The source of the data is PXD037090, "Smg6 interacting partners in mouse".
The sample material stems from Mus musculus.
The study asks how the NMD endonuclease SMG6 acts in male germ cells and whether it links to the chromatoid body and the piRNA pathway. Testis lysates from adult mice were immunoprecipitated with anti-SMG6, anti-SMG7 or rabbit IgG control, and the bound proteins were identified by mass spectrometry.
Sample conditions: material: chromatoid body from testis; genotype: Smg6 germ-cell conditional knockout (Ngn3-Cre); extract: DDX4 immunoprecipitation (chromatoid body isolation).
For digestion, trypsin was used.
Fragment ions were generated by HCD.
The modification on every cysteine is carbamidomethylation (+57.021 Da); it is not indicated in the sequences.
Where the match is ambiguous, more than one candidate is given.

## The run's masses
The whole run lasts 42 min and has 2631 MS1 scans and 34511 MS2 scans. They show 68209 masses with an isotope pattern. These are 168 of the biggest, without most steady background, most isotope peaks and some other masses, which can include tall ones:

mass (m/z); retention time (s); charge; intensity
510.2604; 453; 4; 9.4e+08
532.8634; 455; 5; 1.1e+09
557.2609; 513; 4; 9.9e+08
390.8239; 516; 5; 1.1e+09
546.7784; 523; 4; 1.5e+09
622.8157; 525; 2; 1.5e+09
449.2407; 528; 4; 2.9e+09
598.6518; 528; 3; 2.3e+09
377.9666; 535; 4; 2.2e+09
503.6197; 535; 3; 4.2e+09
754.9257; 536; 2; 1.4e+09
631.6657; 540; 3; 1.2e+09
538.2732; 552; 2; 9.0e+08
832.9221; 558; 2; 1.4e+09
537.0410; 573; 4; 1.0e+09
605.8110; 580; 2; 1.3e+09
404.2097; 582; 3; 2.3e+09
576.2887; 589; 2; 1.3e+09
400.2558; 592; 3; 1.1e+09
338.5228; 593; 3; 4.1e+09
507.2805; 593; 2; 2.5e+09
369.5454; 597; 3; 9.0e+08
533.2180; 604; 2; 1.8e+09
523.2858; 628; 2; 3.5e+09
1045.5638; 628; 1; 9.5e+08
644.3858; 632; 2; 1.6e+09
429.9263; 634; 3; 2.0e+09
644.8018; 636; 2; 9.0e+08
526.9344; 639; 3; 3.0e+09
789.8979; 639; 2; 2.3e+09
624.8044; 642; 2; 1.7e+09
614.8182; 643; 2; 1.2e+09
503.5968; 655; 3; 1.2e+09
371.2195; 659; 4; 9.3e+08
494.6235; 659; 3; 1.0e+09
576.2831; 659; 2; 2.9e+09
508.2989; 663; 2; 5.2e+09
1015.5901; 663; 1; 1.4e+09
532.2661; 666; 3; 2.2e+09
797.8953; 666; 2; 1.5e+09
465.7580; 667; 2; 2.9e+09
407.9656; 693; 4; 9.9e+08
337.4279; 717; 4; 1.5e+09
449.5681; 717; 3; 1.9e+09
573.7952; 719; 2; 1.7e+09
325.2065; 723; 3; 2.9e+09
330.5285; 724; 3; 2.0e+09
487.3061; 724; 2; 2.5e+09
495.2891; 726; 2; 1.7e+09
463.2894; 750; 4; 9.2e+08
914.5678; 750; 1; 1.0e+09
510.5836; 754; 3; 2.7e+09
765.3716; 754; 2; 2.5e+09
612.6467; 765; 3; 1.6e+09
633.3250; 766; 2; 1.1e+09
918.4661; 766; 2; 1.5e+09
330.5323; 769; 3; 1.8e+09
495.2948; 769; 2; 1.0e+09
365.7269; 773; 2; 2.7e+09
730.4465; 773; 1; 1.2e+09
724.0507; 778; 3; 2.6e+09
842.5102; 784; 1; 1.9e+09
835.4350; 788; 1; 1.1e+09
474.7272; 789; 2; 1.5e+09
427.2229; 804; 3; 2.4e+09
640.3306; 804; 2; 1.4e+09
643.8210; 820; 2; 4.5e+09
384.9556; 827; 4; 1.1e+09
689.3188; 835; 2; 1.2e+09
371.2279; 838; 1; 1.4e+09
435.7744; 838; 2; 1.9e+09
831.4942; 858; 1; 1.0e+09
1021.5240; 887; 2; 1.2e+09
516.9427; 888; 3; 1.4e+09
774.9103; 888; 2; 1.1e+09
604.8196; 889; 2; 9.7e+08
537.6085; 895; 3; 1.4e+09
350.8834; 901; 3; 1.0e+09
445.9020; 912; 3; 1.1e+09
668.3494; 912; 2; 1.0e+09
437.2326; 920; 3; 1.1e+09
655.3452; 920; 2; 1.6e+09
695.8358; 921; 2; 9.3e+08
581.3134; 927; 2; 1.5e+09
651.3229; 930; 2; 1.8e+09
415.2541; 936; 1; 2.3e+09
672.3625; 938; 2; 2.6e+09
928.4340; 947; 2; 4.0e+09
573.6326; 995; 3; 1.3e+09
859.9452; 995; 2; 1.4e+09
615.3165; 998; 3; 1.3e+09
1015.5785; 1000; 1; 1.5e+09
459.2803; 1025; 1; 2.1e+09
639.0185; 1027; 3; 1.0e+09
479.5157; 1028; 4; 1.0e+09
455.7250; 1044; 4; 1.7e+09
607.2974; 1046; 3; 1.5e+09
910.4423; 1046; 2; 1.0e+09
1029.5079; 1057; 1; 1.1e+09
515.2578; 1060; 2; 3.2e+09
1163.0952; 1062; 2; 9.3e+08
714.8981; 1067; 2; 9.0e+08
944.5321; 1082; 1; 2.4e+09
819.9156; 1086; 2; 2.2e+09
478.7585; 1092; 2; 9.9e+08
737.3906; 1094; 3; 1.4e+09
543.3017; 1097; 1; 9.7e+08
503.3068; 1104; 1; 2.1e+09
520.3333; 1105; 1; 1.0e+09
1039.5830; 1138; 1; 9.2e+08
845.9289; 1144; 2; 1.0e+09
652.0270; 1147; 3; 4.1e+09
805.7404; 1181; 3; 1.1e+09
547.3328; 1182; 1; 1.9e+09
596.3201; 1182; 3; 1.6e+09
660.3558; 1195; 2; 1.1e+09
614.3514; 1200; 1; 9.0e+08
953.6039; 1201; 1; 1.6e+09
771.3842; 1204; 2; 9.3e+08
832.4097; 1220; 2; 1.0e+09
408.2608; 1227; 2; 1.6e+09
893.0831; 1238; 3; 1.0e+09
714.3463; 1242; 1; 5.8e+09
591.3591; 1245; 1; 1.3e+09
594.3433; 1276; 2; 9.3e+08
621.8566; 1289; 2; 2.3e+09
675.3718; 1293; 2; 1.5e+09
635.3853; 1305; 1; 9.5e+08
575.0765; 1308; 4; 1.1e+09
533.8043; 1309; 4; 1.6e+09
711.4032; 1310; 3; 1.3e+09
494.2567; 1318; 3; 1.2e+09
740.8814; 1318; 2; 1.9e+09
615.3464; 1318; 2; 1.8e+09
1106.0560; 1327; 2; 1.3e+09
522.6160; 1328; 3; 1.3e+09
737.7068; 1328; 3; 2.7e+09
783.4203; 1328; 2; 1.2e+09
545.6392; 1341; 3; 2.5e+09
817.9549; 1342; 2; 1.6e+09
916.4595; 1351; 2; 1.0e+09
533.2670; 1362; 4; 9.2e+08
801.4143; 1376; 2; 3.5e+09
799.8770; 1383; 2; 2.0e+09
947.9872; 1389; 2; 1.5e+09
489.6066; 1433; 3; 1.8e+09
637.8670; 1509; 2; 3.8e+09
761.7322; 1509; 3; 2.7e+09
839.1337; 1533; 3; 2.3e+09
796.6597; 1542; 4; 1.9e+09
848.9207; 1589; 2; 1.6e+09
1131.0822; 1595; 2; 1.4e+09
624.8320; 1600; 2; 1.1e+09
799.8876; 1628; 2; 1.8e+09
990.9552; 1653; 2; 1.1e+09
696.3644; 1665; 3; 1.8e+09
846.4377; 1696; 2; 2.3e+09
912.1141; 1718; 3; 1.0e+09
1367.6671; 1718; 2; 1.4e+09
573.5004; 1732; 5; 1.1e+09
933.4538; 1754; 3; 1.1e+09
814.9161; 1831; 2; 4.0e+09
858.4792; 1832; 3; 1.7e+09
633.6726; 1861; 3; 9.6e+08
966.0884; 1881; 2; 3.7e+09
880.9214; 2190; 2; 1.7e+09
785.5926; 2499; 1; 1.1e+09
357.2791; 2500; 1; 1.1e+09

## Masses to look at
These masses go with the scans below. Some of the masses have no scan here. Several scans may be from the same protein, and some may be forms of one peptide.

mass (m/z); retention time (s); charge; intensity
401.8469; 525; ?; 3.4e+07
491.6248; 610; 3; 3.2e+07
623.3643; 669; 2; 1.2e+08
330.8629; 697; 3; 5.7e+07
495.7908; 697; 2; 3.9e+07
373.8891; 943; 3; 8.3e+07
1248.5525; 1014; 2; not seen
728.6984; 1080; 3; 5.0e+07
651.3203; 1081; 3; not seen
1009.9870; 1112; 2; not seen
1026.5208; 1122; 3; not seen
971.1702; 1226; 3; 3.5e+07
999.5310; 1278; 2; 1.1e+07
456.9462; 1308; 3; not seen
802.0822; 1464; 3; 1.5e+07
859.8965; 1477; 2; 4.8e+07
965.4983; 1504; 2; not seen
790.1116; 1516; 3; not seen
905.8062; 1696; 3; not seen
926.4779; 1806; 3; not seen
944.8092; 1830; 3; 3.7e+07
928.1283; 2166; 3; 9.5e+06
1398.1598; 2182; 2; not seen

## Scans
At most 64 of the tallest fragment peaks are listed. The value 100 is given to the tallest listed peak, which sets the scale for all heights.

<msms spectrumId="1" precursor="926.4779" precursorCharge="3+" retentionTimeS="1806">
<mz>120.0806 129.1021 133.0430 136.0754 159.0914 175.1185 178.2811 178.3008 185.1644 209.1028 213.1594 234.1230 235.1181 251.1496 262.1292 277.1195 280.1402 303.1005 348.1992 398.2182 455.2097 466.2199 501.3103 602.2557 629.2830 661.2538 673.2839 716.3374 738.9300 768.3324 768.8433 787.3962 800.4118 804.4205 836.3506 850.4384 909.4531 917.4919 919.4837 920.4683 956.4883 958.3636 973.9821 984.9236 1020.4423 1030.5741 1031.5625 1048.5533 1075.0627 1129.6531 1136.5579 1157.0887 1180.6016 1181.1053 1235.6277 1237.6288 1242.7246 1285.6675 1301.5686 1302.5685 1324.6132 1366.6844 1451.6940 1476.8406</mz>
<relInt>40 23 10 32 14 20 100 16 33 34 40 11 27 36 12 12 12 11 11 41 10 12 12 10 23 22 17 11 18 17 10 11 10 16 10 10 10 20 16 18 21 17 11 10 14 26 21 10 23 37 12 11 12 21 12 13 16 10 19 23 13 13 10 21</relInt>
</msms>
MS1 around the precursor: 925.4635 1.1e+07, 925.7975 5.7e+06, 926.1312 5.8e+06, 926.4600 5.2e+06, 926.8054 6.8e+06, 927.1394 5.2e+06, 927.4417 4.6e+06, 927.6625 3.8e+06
Annotated peaks: y1 +R (175.1185) | y4 +NVI (501.3103) | y7 +TSD (804.4205) | y8 +L (917.4919) | y9 +L (1030.5741) | y10 +V (1129.6531) | y11 +I (1242.7246) | y13 +PH (1476.8406) | y13++ (738.9300) | y19++ (1075.0627) | b2 +HA (209.1028) | b3 +A (280.1402) | b4 +W (466.2199) | b5 +Y (629.2830) | b11 (1301.5686) | b13++ +PH (768.3324) | y7-NH3 (787.3962) | b3-H2O (262.1292) | p-H2O+++ (920.4683) | internal PHI (348.1992) | internal PSEMLD (673.2839) | immonium Y (136.0754) | immonium W (159.0914) | b11 M+1 (1302.5685)
Putative IDs:
  HAAWYPSEMLDPHIVLLTSDNVIR: almost certain
Protein: Nuclear pore complex protein Nup88 (Nup88, Q8CEC0)

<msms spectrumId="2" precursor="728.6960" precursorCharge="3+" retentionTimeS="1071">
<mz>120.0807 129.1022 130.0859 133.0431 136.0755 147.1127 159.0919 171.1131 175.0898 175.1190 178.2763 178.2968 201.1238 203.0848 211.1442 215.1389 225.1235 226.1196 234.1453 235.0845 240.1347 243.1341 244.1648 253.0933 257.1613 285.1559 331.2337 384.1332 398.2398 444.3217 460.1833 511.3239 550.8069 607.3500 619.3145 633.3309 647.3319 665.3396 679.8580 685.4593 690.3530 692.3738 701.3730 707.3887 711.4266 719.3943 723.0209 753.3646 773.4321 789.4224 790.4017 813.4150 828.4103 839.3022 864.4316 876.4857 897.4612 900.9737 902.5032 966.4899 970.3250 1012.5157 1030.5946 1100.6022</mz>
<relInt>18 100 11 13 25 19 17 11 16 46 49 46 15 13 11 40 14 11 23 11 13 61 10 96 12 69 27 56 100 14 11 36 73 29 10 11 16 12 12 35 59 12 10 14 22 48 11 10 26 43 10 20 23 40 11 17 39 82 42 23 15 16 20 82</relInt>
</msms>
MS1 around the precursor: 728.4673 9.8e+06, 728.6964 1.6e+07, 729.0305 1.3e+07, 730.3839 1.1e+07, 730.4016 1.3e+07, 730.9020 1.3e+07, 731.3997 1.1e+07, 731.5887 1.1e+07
Annotated peaks: y1 +R (175.1190) | y6 (633.3309) | y7 +G (690.3530) | y8 +V (789.4224) | y9 +L (902.5032) | y10 +K (1030.5946) | y17++ (900.9737) | y18++ +M (966.4899) | b2 +DH (253.0933) | b3 +M (384.1332) | b2-H2O (235.0845) | p-NH3+++ (723.0209) | internal GQV (285.1559)
Putative IDs:
  DHMPSQDETLKLVGGQVSSR: highly likely
Protein: PAS domain-containing serine/threonine-protein kinase (Pask, Q8CEE6)

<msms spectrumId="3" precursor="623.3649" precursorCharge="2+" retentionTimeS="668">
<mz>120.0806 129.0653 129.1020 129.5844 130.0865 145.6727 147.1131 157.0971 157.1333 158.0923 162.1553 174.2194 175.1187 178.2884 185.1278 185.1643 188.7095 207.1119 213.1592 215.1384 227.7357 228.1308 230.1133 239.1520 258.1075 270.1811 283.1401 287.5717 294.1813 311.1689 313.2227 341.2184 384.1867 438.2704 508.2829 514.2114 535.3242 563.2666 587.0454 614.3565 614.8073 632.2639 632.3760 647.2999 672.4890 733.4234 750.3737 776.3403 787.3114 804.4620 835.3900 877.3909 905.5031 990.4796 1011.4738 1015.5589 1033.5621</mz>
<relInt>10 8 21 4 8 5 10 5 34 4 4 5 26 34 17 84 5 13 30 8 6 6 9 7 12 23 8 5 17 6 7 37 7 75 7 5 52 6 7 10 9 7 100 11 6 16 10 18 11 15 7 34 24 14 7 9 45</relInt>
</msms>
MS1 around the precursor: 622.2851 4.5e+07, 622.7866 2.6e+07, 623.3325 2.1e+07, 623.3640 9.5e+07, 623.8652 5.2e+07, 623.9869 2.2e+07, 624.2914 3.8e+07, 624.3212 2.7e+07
Annotated peaks: y1 +K (147.1131) | y4 +PPP (438.2704) | y5 +P (535.3242) | y6 +P (632.3760) | y7 +T (733.4234) | y8 +A (804.4620) | y11 +GAT (1033.5621) | b2 +LV (213.1592) | b3 +G (270.1811) | b4 +A (341.2184) | b7 +TAT (614.3565) | b10 +PPP (905.5031) | y1-H2O (129.1020) | y1-NH3 (130.0865) | y11-H2O (1015.5589) | y11-H2O++ (508.2829) | a2 (185.1643) | a4 (313.2227) | internal GA (129.0653) | internal VG (157.0971) | internal GAT (230.1133)
Putative IDs:
  LVGATATPPPPPK: almost certain
Protein: UAP56-interacting factor (Fyttd1, Q91Z49)

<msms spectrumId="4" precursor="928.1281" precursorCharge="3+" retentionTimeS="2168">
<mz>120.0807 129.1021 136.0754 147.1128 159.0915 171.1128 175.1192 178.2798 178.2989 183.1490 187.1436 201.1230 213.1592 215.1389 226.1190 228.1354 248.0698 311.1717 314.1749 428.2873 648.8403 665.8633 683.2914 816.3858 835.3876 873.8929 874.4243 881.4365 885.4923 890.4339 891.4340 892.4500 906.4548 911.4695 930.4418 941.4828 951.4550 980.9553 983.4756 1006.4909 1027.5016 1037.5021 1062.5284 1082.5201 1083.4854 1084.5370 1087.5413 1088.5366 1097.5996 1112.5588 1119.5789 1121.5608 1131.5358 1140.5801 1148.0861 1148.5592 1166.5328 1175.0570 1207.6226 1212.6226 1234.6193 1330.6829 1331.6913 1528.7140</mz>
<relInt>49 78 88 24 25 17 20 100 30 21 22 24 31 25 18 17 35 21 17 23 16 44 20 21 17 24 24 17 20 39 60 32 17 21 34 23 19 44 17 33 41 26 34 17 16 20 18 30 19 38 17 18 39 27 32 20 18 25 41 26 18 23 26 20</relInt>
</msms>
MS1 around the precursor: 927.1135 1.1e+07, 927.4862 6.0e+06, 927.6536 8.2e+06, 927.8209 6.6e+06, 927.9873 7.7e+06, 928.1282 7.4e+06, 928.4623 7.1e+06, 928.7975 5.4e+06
Annotated peaks: y1 +R (175.1192) | y3++ +EF (226.1190) | y5++ +VA (311.1717) | y8 +PGD (890.4339) | y9 +H (1027.5016) | y10 +L (1140.5801) | b2 +SC (248.0698) | immonium F (120.0807)
Putative IDs:
  SCIEAVIEAAEQLEVLHPGDVAEFR: highly likely
Protein: Protein FAM118A (Fam118a, Q91YN1)

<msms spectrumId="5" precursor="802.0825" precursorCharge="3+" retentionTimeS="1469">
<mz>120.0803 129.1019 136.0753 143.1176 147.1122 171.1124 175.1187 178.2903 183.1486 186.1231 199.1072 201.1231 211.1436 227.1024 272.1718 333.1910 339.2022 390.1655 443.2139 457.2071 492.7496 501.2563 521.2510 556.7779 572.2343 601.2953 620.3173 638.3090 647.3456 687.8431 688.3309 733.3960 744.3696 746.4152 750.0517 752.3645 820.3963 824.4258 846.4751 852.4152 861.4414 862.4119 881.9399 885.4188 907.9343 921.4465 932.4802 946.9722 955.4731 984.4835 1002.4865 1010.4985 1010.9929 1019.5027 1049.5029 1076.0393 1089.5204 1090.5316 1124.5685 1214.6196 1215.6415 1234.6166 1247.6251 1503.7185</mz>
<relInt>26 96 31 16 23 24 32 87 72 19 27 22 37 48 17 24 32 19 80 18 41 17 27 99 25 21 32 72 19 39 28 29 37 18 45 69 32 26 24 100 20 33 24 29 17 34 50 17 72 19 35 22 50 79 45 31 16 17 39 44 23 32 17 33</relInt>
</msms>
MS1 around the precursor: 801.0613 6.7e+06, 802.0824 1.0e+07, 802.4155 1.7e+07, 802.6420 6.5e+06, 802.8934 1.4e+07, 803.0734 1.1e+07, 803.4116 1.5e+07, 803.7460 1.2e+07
Annotated peaks: y1 +R (175.1187) | y7 (820.3963) | y8 +T (921.4465) | y9 +Q (1049.5029) | y11 +GK (1234.6166) | y15++ (824.4258) | y16++ +D (881.9399) | y17++ +F (955.4731) | y18++ +Q (1019.5027) | y19++ +L (1076.0393) | y20++ +P (1124.5685) | y20+++ (750.0517) | y18-H2O++ (1010.4985) | y18-NH3++ (1010.9929) | b14-H2O++ (733.3960) | a2 (129.1019) | internal PLQ (339.2022) | internal PLQFD (601.2953) | immonium F (120.0803)
Putative IDs:
  GVPLQFDINSVGKQTGMTLNER: almost certain
Protein: UAP56-interacting factor (Fyttd1, Q91Z49)

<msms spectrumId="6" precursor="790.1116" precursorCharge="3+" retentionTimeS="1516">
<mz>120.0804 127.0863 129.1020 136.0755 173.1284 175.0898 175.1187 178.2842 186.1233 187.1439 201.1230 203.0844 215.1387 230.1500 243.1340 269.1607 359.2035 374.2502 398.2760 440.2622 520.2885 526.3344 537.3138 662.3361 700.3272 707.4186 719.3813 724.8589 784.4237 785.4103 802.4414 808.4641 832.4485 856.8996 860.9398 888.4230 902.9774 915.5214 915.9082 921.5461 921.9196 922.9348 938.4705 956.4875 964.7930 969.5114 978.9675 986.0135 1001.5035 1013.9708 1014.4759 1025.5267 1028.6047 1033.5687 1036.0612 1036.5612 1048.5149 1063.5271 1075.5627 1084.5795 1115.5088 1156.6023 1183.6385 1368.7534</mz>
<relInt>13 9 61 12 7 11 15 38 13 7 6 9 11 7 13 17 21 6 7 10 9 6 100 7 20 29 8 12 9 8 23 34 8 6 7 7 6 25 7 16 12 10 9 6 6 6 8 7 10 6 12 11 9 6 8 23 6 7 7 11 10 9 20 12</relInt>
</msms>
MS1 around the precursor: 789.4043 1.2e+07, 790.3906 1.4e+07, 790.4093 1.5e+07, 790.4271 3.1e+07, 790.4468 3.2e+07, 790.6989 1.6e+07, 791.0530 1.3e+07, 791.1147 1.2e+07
Annotated peaks: y1 +R (175.1187) | y3 +AK (374.2502) | y7 (802.4414) | y8 +I (915.5214) | y9 +L (1028.6047) | b4 (398.2760) | b5 +Q (526.3344) | y7-NH3 (785.4103) | y12-H2O (1368.7534) | b15-H2O++ (832.4485)
Putative IDs:
  GLKVQTQLNTEQLIDDVVAKR: highly likely
Protein: UAP56-interacting factor (Fyttd1, Q91Z49)
Further peaks fit a co-eluting peptide: AMTKDNNLLGKFDLTGIPPAPR/3 at m/z 790.43, with b2 (203.0844) | y4 (440.2622) | y5 (537.3138) | y7 (707.4186) | y8 (808.4641) | b8 (888.4230) | y9 (921.5461) | b9 (1001.5035) | y11 (1183.6385)

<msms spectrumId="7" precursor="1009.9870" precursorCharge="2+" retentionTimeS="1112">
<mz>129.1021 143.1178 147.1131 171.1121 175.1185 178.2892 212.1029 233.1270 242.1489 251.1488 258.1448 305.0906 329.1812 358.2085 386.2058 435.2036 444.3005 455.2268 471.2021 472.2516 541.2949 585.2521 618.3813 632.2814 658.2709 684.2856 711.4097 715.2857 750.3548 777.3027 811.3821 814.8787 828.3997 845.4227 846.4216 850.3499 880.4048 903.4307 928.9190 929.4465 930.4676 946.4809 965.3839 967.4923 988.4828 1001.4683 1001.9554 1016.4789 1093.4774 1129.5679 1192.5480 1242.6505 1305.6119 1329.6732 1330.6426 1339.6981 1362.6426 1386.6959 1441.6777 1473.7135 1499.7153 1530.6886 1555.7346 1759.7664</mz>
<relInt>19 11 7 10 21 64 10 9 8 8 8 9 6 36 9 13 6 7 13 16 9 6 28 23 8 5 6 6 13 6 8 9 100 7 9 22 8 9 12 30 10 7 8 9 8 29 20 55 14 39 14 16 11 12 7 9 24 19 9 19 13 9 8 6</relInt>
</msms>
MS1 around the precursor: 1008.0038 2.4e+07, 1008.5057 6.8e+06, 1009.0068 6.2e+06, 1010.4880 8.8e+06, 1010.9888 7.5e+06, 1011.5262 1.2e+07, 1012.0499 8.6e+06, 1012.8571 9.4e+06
Annotated peaks: y1 +K (147.1131) | y3 +PN (358.2085) | y4 +N (472.2516) | y5 +C (632.2814) | y7 +PV (828.3997) | y8 +T (929.4465) | y9 +S (1016.4789) | y10 +L (1129.5679) | y11 +L (1242.6505) | y12 +S (1329.6732) | y13 +G (1386.6959) | y14 +S (1473.7135) | b2 +GL (171.1121) | b3 +A (242.1489) | b4 +S (329.1812) | b5 +G (386.2058) | y1-H2O (129.1021) | y4-NH3 (455.2268) | y7-NH3 (811.3821) | y17-H2O++ (880.4048) | a2 (143.1178) | p-NH3++ (1001.4683) | internal NP (212.1029) | internal GSL (258.1448) | internal SGC (305.0906) | internal PVCN (471.2021)
Putative IDs:
  GLASGCSGSLLSTPVCNPNK: almost certain
Protein: PAS domain-containing serine/threonine-protein kinase (Pask, Q8CEE6)

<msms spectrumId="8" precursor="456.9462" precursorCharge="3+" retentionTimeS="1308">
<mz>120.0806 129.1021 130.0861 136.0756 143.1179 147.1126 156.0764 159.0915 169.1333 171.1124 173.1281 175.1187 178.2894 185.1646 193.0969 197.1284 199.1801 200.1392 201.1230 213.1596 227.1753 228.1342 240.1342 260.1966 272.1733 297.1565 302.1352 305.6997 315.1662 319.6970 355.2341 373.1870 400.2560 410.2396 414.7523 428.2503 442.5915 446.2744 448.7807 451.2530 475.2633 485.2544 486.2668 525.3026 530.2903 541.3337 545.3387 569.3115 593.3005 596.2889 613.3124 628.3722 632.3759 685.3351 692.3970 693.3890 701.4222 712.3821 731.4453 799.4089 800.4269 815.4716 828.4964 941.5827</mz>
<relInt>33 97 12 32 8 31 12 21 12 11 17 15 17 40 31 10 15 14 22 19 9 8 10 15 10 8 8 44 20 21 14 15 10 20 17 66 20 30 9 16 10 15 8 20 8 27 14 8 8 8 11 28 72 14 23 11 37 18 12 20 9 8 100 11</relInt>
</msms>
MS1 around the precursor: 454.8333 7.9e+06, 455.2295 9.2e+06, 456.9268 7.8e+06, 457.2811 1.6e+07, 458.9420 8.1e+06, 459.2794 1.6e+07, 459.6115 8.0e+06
Annotated peaks: y1 +K (147.1126) | y2 +I (260.1966) | y3 +W (446.2744) | y4 +V (545.3387) | y5 +S (632.3759) | y6 +V (731.4453) | y7 +P (828.4964) | y7++ (414.7523) | y8 +I (941.5827) | y11++ +GEK (628.3722) | b2 +IG (171.1124) | b4 +EK (428.2503) | b5 +I (541.3337) | b6++ +P (319.6970) | y1-H2O (129.1021) | y1-NH3 (130.0861) | b4-H2O (410.2396) | a2 (143.1179) | a4 (400.2560) | internal GEK-H2O (297.1565) | internal GEK (315.1662) | internal SVW (373.1870) | internal SVWI (486.2668) | internal PVSVW (569.3115) | immonium W (159.0915)
Putative IDs:
  IGEKIPVSVWIK: almost certain
Protein: PAS domain-containing serine/threonine-protein kinase (Pask, Q8CEE6)

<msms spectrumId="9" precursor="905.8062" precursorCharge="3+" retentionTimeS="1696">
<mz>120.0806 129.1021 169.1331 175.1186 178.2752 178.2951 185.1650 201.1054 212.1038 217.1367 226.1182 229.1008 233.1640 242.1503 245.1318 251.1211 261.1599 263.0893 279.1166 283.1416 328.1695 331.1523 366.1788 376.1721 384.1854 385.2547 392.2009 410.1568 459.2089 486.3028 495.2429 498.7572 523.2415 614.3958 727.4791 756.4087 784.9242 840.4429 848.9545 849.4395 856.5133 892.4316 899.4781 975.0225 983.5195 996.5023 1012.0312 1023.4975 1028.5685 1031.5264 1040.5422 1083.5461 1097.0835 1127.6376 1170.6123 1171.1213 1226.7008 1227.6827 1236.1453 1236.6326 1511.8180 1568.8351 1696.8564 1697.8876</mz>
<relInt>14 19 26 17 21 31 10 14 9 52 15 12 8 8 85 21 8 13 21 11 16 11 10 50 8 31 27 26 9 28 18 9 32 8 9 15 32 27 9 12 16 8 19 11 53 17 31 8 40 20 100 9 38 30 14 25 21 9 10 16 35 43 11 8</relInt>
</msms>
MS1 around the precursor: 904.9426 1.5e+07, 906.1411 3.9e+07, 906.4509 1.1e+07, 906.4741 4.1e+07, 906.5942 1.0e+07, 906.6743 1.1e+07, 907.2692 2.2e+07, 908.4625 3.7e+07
Annotated peaks: y1 +R (175.1186) | y3 +PI (385.2547) | y4 +T (486.3028) | y5 +K (614.3958) | y6 +L (727.4791) | y7 +E (856.5133) | y9 +GD (1028.5685) | y10 +V (1127.6376) | y11 +V (1226.7008) | y14 +PGM (1511.8180) | y14++ (756.4087) | y15 +G (1568.8351) | y15++ (784.9242) | y16++ +Q (848.9545) | y17++ +T (899.4781) | y19++ +PA (983.5195) | y20++ +G (1012.0312) | y21++ +G (1040.5422) | y22++ +I (1097.0835) | y23++ +F (1170.6123) | y24++ +M (1236.1453) | b2 +IM (245.1318) | b3 +M (376.1721) | b4 +F (523.2415) | y16-NH3++ (840.4429) | y21-H2O++ (1031.5264) | a2 (217.1367) | a4 (495.2429) | internal GGP (212.1038) | internal GPA (226.1182) | internal FI-CO (233.1640) | internal MF-CO (251.1211) | internal FI (261.1599) | internal MM (263.0893) | internal MF (279.1166) | internal TQGP (384.1854) | internal MFI (392.2009) | internal MMF (410.1568) | immonium F (120.0806) | y23++ M+1 (1171.1213)
Putative IDs:
  IMMFIGGPATQGPGMVVGDELKTPIR: almost certain
Protein: Protein transport protein Sec23A (Sec23a, Q01405)

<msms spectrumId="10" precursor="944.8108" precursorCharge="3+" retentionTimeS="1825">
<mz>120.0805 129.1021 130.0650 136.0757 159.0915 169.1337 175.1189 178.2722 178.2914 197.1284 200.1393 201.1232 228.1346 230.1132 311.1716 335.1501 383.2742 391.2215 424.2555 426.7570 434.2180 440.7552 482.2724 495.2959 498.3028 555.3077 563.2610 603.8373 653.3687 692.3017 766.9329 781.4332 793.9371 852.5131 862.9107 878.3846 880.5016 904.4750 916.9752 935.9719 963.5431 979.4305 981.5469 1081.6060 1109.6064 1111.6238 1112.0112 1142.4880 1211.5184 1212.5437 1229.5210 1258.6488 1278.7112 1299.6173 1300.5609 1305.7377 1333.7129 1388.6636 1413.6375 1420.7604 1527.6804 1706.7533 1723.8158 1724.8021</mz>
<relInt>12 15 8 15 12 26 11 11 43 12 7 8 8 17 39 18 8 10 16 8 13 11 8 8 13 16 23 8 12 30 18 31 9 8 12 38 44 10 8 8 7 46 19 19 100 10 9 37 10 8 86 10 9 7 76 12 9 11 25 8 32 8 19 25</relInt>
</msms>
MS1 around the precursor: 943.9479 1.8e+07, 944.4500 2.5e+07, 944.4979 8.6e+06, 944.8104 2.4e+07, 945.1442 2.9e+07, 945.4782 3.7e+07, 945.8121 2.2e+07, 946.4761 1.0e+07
Annotated peaks: y1 +R (175.1189) | y2 +C (335.1501) | y3 +V (434.2180) | y4 +E (563.2610) | y5 +E (692.3017) | y6 +W (878.3846) | y7 +T (979.4305) | y8 +Y (1142.4880) | y9 +S (1229.5210) | y10 +A (1300.5609) | y11 +L (1413.6375) | y12 +N (1527.6804) | y14 +PV (1723.8158) | b3 +LIR (383.2742) | b4 +D (498.3028) | b6 +PW (781.4332) | b6++ (391.2215) | b7 +V (880.5016) | b7++ (440.7552) | b8 +T (981.5469) | b9 +Q (1109.6064) | b9++ (555.3077) | b10++ +P (603.8373) | b11 +V (1305.7377) | b11++ (653.3687) | b13++ +NL (766.9329) | y9-H2O (1211.5184) | b8-H2O (963.5431) | b8-H2O++ (482.2724) | b14-NH3++ (793.9371) | a7 (852.5131) | internal PV-CO (169.1337) | internal PV (197.1284) | internal NL-CO (200.1393) | internal VT (201.1232) | internal NL (228.1346) | internal TQ (230.1132) | internal PVN (311.1716) | internal PVNL (424.2555) | internal PVNLA (495.2959) | immonium Y (136.0757) | immonium W (159.0915)
Putative IDs:
  LIRDPWVTQPVNLASYTWEEVCR: almost certain
Protein: PAS domain-containing serine/threonine-protein kinase (Pask, Q8CEE6)

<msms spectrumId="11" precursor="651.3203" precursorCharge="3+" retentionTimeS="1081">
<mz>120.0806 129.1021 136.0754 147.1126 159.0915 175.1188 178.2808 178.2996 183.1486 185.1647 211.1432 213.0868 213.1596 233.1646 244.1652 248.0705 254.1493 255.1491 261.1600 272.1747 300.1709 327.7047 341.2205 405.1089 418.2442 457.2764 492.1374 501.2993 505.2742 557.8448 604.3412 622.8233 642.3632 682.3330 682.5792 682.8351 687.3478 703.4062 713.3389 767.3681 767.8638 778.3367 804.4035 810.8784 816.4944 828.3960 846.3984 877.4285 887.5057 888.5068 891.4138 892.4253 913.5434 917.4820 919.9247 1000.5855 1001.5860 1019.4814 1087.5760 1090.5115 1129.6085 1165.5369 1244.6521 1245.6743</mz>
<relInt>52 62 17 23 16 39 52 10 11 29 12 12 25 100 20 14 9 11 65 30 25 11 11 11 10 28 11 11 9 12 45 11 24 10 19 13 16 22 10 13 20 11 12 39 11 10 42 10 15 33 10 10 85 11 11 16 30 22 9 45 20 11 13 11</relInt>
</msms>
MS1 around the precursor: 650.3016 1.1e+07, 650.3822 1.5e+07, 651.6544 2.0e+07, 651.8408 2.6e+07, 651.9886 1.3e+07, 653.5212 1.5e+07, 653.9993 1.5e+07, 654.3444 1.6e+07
Annotated peaks: y1 +R (175.1188) | y3 +KD (418.2442) | y5 +SV (604.3412) | y6 +V (703.4062) | y7 +L (816.4944) | y8 +P (913.5434) | y8++ (457.2764) | y10 +SE (1129.6085) | y11 +D (1244.6521) | y11++ (622.8233) | y12++ +E (687.3478) | y13++ +C (767.3681) | y14++ +S (810.8784) | y15++ +A (846.3984) | y16++ +F (919.9247) | b2 +LF (261.1600) | a2 (233.1646) | internal PL-CO (183.1486) | internal LV-CO (185.1647) | internal PL (211.1432) | internal LV (213.1596) | internal SC (248.0705) | internal CED (405.1089) | internal SCED (492.1374) | immonium F (120.0806) | y13++ M+1 (767.8638)
Putative IDs:
  LFASCEDSEPLVSVKDR: almost certain
Protein: PAS domain-containing serine/threonine-protein kinase (Pask, Q8CEE6)

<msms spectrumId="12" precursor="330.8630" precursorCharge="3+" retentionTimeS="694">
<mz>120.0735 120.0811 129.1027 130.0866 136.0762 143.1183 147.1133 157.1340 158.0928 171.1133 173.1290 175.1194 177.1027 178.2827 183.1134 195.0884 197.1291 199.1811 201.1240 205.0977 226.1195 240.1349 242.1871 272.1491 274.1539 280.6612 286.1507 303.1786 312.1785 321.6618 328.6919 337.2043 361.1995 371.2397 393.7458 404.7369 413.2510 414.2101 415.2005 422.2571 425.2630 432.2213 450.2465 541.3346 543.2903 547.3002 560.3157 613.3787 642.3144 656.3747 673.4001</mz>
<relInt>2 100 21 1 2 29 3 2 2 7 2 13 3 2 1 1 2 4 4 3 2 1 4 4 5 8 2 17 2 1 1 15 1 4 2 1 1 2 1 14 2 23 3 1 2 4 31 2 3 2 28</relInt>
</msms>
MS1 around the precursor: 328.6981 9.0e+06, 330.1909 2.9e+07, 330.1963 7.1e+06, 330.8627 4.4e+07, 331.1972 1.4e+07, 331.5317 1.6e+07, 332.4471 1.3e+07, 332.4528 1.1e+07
Annotated peaks: y1 +R (175.1194) | y2 +Q (303.1786) | y3 +E (432.2213) | y4 +K (560.3157) | y4++ (280.6612) | y5 +L (673.4001) | y5++ (337.2043) | y6++ +I (393.7458) | y7++ +G (422.2571) | b2 +FG (205.0977) | y1-NH3 (158.0928) | y2-NH3 (286.1507) | y3-H2O (414.2101) | y4-NH3 (543.2903) | y4-NH3++ (272.1491) | y5-NH3 (656.3747) | y5-NH3++ (328.6919) | b4-H2O (413.2510) | a2 (177.1027) | internal GI-CO (143.1183) | internal GI (171.1133) | internal LK (242.1871) | immonium F (120.0811)
Putative IDs:
  FGILKEQR: almost certain
Protein: UAP56-interacting factor (Fyttd1, Q91Z49)

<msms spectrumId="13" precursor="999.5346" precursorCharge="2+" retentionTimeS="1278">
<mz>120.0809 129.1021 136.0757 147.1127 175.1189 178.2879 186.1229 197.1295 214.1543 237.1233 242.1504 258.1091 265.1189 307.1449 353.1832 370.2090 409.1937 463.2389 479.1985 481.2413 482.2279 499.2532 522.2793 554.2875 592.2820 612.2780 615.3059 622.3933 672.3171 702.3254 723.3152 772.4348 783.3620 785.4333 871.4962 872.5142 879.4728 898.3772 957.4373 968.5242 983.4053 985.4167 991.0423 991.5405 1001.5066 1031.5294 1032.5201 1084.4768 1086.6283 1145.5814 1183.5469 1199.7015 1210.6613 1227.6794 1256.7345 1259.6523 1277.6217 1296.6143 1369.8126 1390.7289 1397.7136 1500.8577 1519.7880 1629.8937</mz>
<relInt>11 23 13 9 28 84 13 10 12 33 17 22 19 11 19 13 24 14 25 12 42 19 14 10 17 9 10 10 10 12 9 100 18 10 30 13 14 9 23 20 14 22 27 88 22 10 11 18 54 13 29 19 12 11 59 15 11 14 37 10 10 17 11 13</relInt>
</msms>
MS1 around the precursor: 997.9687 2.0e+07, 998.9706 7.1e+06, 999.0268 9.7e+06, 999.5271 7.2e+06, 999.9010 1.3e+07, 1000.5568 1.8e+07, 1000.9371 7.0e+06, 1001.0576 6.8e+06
Annotated peaks: y1 +R (175.1189) | y7 (772.4348) | y8 +V (871.4962) | y10 +SK (1086.6283) | y11 +L (1199.7015) | y12 +G (1256.7345) | y13 +L (1369.8126) | b3 +[-17.0265]-QLQ (353.1832) | b4 +E (482.2279) | a2 (197.1295) | p-NH3++ (991.0423)
Putative IDs:
  [-17.0265]-QLQEM[+15.9949]LGLSKVPVTQATR: almost certain
Protein: Protein transport protein Sec23A (Sec23a, Q01405)

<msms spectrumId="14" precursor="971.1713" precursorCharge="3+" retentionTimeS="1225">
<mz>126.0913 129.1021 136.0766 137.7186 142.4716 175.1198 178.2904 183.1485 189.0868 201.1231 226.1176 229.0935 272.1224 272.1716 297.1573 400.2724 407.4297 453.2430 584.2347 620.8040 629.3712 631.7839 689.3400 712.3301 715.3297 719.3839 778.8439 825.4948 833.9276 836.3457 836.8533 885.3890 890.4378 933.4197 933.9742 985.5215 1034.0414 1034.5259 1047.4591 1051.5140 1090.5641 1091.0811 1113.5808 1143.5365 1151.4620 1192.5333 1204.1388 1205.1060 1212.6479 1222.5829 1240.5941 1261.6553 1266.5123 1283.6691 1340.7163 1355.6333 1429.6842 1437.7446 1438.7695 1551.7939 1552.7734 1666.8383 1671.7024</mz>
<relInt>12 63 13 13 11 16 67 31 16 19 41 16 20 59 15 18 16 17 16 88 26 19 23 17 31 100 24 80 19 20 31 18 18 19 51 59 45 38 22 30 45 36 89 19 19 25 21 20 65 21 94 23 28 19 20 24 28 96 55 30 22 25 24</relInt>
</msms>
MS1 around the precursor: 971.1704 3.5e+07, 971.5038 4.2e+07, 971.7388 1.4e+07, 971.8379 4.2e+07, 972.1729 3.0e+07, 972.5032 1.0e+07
Annotated peaks: y1 +R (175.1198) | y2 +P (272.1716) | y3 +K (400.2724) | y5 +TQ (629.3712) | y7 +PV (825.4948) | y8 +C (985.5215) | y9 +Q (1113.5808) | y10 +V (1212.6479) | y11 +A (1283.6691) | y12 +G (1340.7163) | y13 +P (1437.7446) | y13++ (719.3839) | y14 +N (1551.7939) | y15 +D (1666.8383) | y15++ (833.9276) | y17++ +SI (933.9742) | y19++ +TV (1034.0414) | y20++ +L (1090.5641) | y23++ +GGI (1204.1388) | b2 +TS (189.0868) | b3-H2O (272.1224) | b8-NH3 (715.3297) | internal TV (201.1231) | internal PGA (226.1176) | internal NGG (229.0935) | internal PGAVQ (453.2430)
Putative IDs:
  TSTTNGGILTVSIDNPGAVQCPVTQKPR: almost certain
Protein: UAP56-interacting factor (Fyttd1, Q91Z49)

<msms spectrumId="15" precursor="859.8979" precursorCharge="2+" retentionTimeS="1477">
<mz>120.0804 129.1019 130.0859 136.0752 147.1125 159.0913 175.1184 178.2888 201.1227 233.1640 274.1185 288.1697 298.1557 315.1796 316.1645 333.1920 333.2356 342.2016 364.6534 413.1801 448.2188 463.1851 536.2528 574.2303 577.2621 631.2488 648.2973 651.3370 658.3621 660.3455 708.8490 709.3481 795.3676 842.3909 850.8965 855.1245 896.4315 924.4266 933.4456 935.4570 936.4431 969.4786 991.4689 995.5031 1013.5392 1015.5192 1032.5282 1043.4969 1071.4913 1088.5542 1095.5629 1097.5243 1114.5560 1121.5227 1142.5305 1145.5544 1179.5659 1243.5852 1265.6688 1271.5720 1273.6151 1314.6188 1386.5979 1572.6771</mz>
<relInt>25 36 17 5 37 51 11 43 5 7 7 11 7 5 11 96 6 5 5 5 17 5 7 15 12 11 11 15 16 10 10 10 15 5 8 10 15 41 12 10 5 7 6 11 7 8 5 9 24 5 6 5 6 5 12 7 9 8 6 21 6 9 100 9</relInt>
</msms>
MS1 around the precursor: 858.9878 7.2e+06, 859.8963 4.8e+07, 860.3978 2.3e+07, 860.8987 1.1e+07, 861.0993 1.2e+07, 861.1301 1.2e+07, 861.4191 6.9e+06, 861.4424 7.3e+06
Annotated peaks: y1 +K (147.1125) | y2 +W (333.1920) | y3 +D (448.2188) | y4 +E (577.2621) | y5 +A (648.2973) | y6 +F (795.3676) | y10 (1145.5544) | y11++ +R (651.3370) | y12++ +D (708.8490) | b4 (574.2303) | b5 +G (631.2488) | b7++ +PP (413.1801) | b8 +V (924.4266) | b9 +F (1071.4913) | b9++ (536.2528) | b10 +A (1142.5305) | b11 +E (1271.5720) | b12 +D (1386.5979) | b13 +W (1572.6771) | y1-H2O (129.1019) | y1-NH3 (130.0859) | y2-H2O (315.1796) | y2-NH3 (316.1645) | a8 (896.4315) | a9 (1043.4969) | a11 (1243.5852) | p-H2O++ (850.8965) | internal FAED (463.1851) | immonium F (120.0804) | immonium W (159.0913) | y12++ M+1 (709.3481)
Putative IDs:
  [+42.0106]-MEDRGPPVFAEDWK: almost certain
Protein: PAS domain-containing serine/threonine-protein kinase (Pask, Q8CEE6)

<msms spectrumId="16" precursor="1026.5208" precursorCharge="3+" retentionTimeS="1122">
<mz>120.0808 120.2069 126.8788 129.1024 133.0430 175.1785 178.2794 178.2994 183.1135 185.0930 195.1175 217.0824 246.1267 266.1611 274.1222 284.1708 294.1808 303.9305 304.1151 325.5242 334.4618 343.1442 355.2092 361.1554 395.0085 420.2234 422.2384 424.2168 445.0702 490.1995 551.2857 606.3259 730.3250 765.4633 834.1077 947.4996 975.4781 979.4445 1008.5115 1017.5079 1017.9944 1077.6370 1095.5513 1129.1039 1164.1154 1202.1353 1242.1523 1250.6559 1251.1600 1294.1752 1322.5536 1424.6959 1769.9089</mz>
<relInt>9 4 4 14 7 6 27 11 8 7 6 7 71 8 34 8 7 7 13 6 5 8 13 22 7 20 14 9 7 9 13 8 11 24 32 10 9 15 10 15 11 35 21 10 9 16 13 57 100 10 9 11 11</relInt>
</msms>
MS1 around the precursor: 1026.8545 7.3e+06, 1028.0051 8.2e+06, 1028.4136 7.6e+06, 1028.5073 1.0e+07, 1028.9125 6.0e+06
Annotated peaks: y2 +HK (284.1708) | y3 +A (355.2092) | y7 (765.4633) | y10 +PSK (1077.6370) | y23++ (1202.1353) | y24++ +P (1250.6559) | y25++ +S (1294.1752) | b2 +CL (274.1222) | b3 +S (361.1554) | b4 +E (490.1995) | y1-H2O (129.1024) | y2-H2O (266.1611) | y21-NH3++ (1095.5513) | y24-NH3++ (1242.1523) | b3-H2O (343.1442) | a1 (133.0430) | a2 (246.1267) | internal SP (185.0930) | internal SE (217.0824) | internal PPV (294.1808) | internal SES (304.1151) | internal PPVQ (422.2384) | internal PPVQE (551.2857) | immonium F (120.0808) | y24++ M+1 (1251.1600)
Putative IDs:
  CLSESPPVQEGPAAQATFEPSKPLSIAHK isolated at M+1: highly likely
Protein: PAS domain-containing serine/threonine-protein kinase (Pask, Q8CEE6)

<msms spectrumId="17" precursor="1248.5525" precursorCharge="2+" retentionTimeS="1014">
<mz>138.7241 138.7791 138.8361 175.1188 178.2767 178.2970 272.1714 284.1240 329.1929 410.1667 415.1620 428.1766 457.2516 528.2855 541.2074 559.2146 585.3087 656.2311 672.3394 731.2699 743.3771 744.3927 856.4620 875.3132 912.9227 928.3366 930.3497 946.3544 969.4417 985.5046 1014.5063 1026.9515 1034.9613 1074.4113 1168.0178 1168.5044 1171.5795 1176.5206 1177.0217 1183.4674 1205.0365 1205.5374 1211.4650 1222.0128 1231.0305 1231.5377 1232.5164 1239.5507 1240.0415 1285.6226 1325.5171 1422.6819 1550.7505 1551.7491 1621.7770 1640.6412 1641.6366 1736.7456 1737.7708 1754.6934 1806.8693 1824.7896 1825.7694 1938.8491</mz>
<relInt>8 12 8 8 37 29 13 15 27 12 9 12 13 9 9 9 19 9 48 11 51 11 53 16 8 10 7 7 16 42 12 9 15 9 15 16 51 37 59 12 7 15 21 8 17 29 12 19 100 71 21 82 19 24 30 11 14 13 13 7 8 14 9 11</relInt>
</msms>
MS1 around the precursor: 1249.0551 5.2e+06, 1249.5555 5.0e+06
Annotated peaks: y1 +R (175.1188) | y2 +P (272.1714) | y3 +G (329.1929) | y4 +Q (457.2516) | y5 +A (528.2855) | y6 +G (585.3087) | y7 +S (672.3394) | y8 +A (743.3771) | y9 +L (856.4620) | y10 +E (985.5046) | y11 +W (1171.5795) | y12 +N (1285.6226) | y13 +H (1422.6819) | y14 +Q (1550.7505) | y15 +A (1621.7770) | y18++ +NSD (969.4417) | y19++ +M (1034.9613) | y22++ +PGE (1176.5206) | y23++ +G (1205.0365) | b5 (428.1766) | b6 +M (559.2146) | b9 +NSD (875.3132) | b10 +A (946.3544) | b11 +Q (1074.4113) | b12 +H (1211.4650) | b13 +N (1325.5171) | b15 +WE (1640.6412) | y22-NH3++ (1168.0178) | b5-H2O (410.1667) | b6-H2O (541.2074) | b7-NH3 (656.2311) | b10-H2O (928.3366) | p-H2O++ (1239.5507) | p-NH3++ (1240.0415) | internal PGE (284.1240) | internal PGEM (415.1620) | y22++ M+1 (1177.0217) | y23++ M+1 (1205.5374) | y14 M+1 (1551.7491) | b15 M+1 (1641.6366)
Putative IDs:
  SGPGEMNSDAQHNWELASGAQGPR: almost certain
Protein: PAS domain-containing serine/threonine-protein kinase (Pask, Q8CEE6)

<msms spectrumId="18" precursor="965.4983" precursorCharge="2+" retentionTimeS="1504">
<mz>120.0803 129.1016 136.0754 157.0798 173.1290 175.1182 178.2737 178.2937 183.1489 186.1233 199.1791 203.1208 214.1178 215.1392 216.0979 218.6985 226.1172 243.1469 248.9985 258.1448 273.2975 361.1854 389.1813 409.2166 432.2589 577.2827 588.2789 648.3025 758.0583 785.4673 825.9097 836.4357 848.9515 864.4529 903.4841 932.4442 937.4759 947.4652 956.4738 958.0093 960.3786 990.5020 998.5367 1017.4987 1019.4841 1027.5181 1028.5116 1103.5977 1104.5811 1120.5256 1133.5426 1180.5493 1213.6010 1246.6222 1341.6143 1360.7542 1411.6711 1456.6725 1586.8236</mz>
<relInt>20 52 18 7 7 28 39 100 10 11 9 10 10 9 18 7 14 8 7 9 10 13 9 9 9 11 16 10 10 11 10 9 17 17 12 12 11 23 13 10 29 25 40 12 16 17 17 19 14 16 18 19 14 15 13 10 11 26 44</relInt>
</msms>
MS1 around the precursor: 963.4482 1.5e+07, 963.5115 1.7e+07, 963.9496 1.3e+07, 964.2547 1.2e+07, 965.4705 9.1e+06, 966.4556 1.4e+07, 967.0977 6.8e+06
Annotated peaks: y1 +R (175.1182) | y4 +IGS (432.2589) | y9 (903.4841) | y10 +S (990.5020) | y11 +L (1103.5977) | y14 +SGL (1360.7542) | y16 +PE (1586.8236) | b2 +TN (216.0979) | b10 (1027.5181) | y17-H2O++ (848.9515) | p-H2O++ (956.4738) | internal SGL (258.1448)
Putative IDs:
  TNQPESGLLSAASLEIGSR: highly likely
Protein: PAS domain-containing serine/threonine-protein kinase (Pask, Q8CEE6)

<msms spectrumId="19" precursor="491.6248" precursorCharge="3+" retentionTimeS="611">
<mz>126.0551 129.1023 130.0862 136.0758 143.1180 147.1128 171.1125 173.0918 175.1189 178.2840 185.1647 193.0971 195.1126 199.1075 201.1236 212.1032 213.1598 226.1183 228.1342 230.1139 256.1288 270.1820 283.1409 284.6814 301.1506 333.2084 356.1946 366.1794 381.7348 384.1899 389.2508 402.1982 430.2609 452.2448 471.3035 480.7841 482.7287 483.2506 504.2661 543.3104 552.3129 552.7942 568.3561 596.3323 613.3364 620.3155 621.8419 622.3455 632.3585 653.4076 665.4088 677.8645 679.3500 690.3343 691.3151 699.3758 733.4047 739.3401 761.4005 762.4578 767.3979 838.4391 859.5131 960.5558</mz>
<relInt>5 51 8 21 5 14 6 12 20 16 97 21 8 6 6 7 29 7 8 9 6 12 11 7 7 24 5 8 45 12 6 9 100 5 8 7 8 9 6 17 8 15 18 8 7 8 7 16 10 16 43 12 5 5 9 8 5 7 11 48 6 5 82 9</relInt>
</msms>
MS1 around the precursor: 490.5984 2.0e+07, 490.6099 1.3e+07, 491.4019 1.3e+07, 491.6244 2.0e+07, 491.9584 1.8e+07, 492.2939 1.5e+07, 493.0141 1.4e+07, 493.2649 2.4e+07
Compared with scan 3, the neutral mass is about 227.14 Da heavier. Recurring here: that scan's b2 and b3. Shifted by that mass: scan 3's y4 to 665.4088 (y6 here), y5 to 762.4578 (y7 here), y6 to 859.5131 (y8 here), y7 to 960.5558 (y9 here).
Annotated peaks: y1 +R (175.1189) | y4 +PKA (471.3035) | y5 +P (568.3561) | y5++ (284.6814) | y6 +P (665.4088) | y6++ (333.2084) | y7 +P (762.4578) | y7++ (381.7348) | y8 +P (859.5131) | y8++ (430.2609) | y9 +T (960.5558) | y9++ (480.7841) | b2 +LV (213.1598) | b3 +G (270.1820) | y13-NH3++ (622.3455) | a2 (185.1647) | internal TP-CO (171.1125) | internal AT (173.0918) | internal PP (195.1126) | internal TP (199.1075) | internal GAT-H2O (212.1032) | internal VGA (228.1342) | internal GAT (230.1139) | internal GATA (301.1506)
Putative IDs:
  LVGATATPPPPPKAR: almost certain
Protein: UAP56-interacting factor (Fyttd1, Q91Z49)

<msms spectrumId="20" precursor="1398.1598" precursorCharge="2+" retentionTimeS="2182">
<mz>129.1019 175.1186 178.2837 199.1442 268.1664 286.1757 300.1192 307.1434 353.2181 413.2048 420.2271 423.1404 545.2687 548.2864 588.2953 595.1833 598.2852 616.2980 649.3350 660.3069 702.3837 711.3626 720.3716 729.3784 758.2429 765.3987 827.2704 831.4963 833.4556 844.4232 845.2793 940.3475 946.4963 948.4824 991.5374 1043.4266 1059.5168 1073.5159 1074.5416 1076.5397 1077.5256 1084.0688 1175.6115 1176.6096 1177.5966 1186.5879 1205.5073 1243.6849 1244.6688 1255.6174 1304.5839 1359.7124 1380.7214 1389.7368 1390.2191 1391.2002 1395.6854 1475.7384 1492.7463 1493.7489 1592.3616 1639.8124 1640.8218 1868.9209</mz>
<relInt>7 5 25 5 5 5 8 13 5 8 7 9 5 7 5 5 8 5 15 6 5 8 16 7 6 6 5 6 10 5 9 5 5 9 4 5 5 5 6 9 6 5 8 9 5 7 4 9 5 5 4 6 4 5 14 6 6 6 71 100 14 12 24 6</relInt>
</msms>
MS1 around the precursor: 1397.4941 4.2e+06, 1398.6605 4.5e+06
Annotated peaks: y2 +CK (307.1434) | y3 +I (420.2271) | y4 +Q (548.2864) | y5 +T (649.3350) | y6 +A (720.3716) | y7 +L (833.4556) | y8 +D (948.4824) | y9 +Q (1076.5397) | y10 +V (1175.6115) | y12 +GY (1395.6854) | y13 +P (1492.7463) | y14 +F (1639.8124) | b2 +VV (199.1442) | b3 +S (286.1757) | y1-H2O (129.1019) | y9-NH3 (1059.5168) | b3-H2O (268.1664) | internal PGYVQ (545.2687) | y10 M+1 (1176.6096) | y13 M+1 (1493.7489)
Putative IDs:
  VVSYGDCFDLFPGYVQDLATQICK: almost certain
Protein: Protein FAM118A (Fam118a, Q91YN1)

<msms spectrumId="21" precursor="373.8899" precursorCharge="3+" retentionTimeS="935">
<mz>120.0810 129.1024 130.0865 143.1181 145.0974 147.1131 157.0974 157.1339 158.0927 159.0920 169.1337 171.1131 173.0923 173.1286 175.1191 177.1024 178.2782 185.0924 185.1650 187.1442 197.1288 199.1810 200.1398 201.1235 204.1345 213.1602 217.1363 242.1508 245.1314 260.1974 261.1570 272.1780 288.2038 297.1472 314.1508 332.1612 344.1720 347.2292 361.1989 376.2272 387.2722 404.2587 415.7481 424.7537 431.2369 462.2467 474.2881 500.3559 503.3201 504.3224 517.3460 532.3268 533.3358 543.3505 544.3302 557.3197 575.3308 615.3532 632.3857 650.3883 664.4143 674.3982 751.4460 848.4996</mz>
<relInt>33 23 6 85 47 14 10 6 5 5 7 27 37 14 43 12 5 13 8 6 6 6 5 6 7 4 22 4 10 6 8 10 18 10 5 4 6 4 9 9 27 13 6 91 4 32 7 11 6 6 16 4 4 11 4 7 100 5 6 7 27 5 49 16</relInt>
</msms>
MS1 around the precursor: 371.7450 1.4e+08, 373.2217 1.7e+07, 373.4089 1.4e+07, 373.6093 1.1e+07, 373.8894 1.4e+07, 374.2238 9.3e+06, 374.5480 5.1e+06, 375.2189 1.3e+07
Annotated peaks: y1 +R (175.1191) | y3 +TK (404.2587) | y4 +L (517.3460) | y5 +F (664.4143) | y6 +S (751.4460) | y6++ (376.2272) | y7 +P (848.4996) | y7++ (424.7537) | y8++ +V (474.2881) | b2 +TA (173.0923) | y1-NH3 (158.0927) | y7-H2O++ (415.7481) | a2 (145.0974) | internal PSF-H2O (314.1508) | internal PSF (332.1612) | immonium F (120.0810)
Putative IDs:
  TAVPSFLTKR: almost certain
Protein: UAP56-interacting factor (Fyttd1, Q91Z49)

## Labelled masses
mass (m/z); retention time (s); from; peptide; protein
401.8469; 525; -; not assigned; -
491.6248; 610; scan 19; LVGATATPPPPPKAR; Fyttd1
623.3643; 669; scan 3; LVGATATPPPPPK; Fyttd1
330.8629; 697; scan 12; FGILKEQR; Fyttd1
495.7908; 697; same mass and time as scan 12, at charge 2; FGILKEQR; Fyttd1
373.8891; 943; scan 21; TAVPSFLTKR; Fyttd1
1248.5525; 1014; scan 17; SGPGEMNSDAQHNWELASGAQGPR; Pask
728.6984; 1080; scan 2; DHMPSQDETLKLVGGQVSSR; Pask
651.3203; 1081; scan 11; LFASCEDSEPLVSVKDR; Pask
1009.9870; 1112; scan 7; GLASGCSGSLLSTPVCNPNK; Pask
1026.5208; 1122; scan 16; CLSESPPVQEGPAAQATFEPSKPLSIAHK isolated at M+1; Pask
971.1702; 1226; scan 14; TSTTNGGILTVSIDNPGAVQCPVTQKPR; Fyttd1
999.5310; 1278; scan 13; [-17.0265]-QLQEM[+15.9949]LGLSKVPVTQATR; Sec23a
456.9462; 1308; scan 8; IGEKIPVSVWIK; Pask
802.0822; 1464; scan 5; GVPLQFDINSVGKQTGMTLNER; Fyttd1
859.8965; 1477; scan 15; [+42.0106]-MEDRGPPVFAEDWK; Pask
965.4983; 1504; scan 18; TNQPESGLLSAASLEIGSR; Pask
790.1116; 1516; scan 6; GLKVQTQLNTEQLIDDVVAKR; Fyttd1
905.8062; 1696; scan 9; IMMFIGGPATQGPGMVVGDELKTPIR; Sec23a
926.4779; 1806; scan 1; HAAWYPSEMLDPHIVLLTSDNVIR; Nup88
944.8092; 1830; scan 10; LIRDPWVTQPVNLASYTWEEVCR; Pask
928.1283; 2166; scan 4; SCIEAVIEAAEQLEVLHPGDVAEFR; Fam118a
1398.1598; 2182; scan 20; VVSYGDCFDLFPGYVQDLATQICK; Fam118a

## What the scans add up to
- Scans 2, 7, 8, 10, 11, 15, 16, 17 and 18: 9 peptides of PAS domain-containing serine/threonine-protein kinase (Pask, Q8CEE6). These scans cover residues 1-43, 111-130, 205-216, 413-436, 444-463, 609-625 and 1305-1346 of its 1383 residues.
- Scans 3, 5, 6, 12, 14, 19 and 21: 7 peptides of UAP56-interacting factor (Fyttd1, Q91Z49). These scans cover residues 8-22, 195-215, 221-248, 252-261 and 272-301 of its 317 residues.
- Scans 4 and 20: 2 peptides of Protein FAM118A (Fam118a, Q91YN1). These scans cover residues 54-78 and 285-308 of its 357 residues.
- Scans 9 and 13: 2 peptides of Protein transport protein Sec23A (Sec23a, Q01405). These scans cover residues 199-216 and 286-311 of its 765 residues.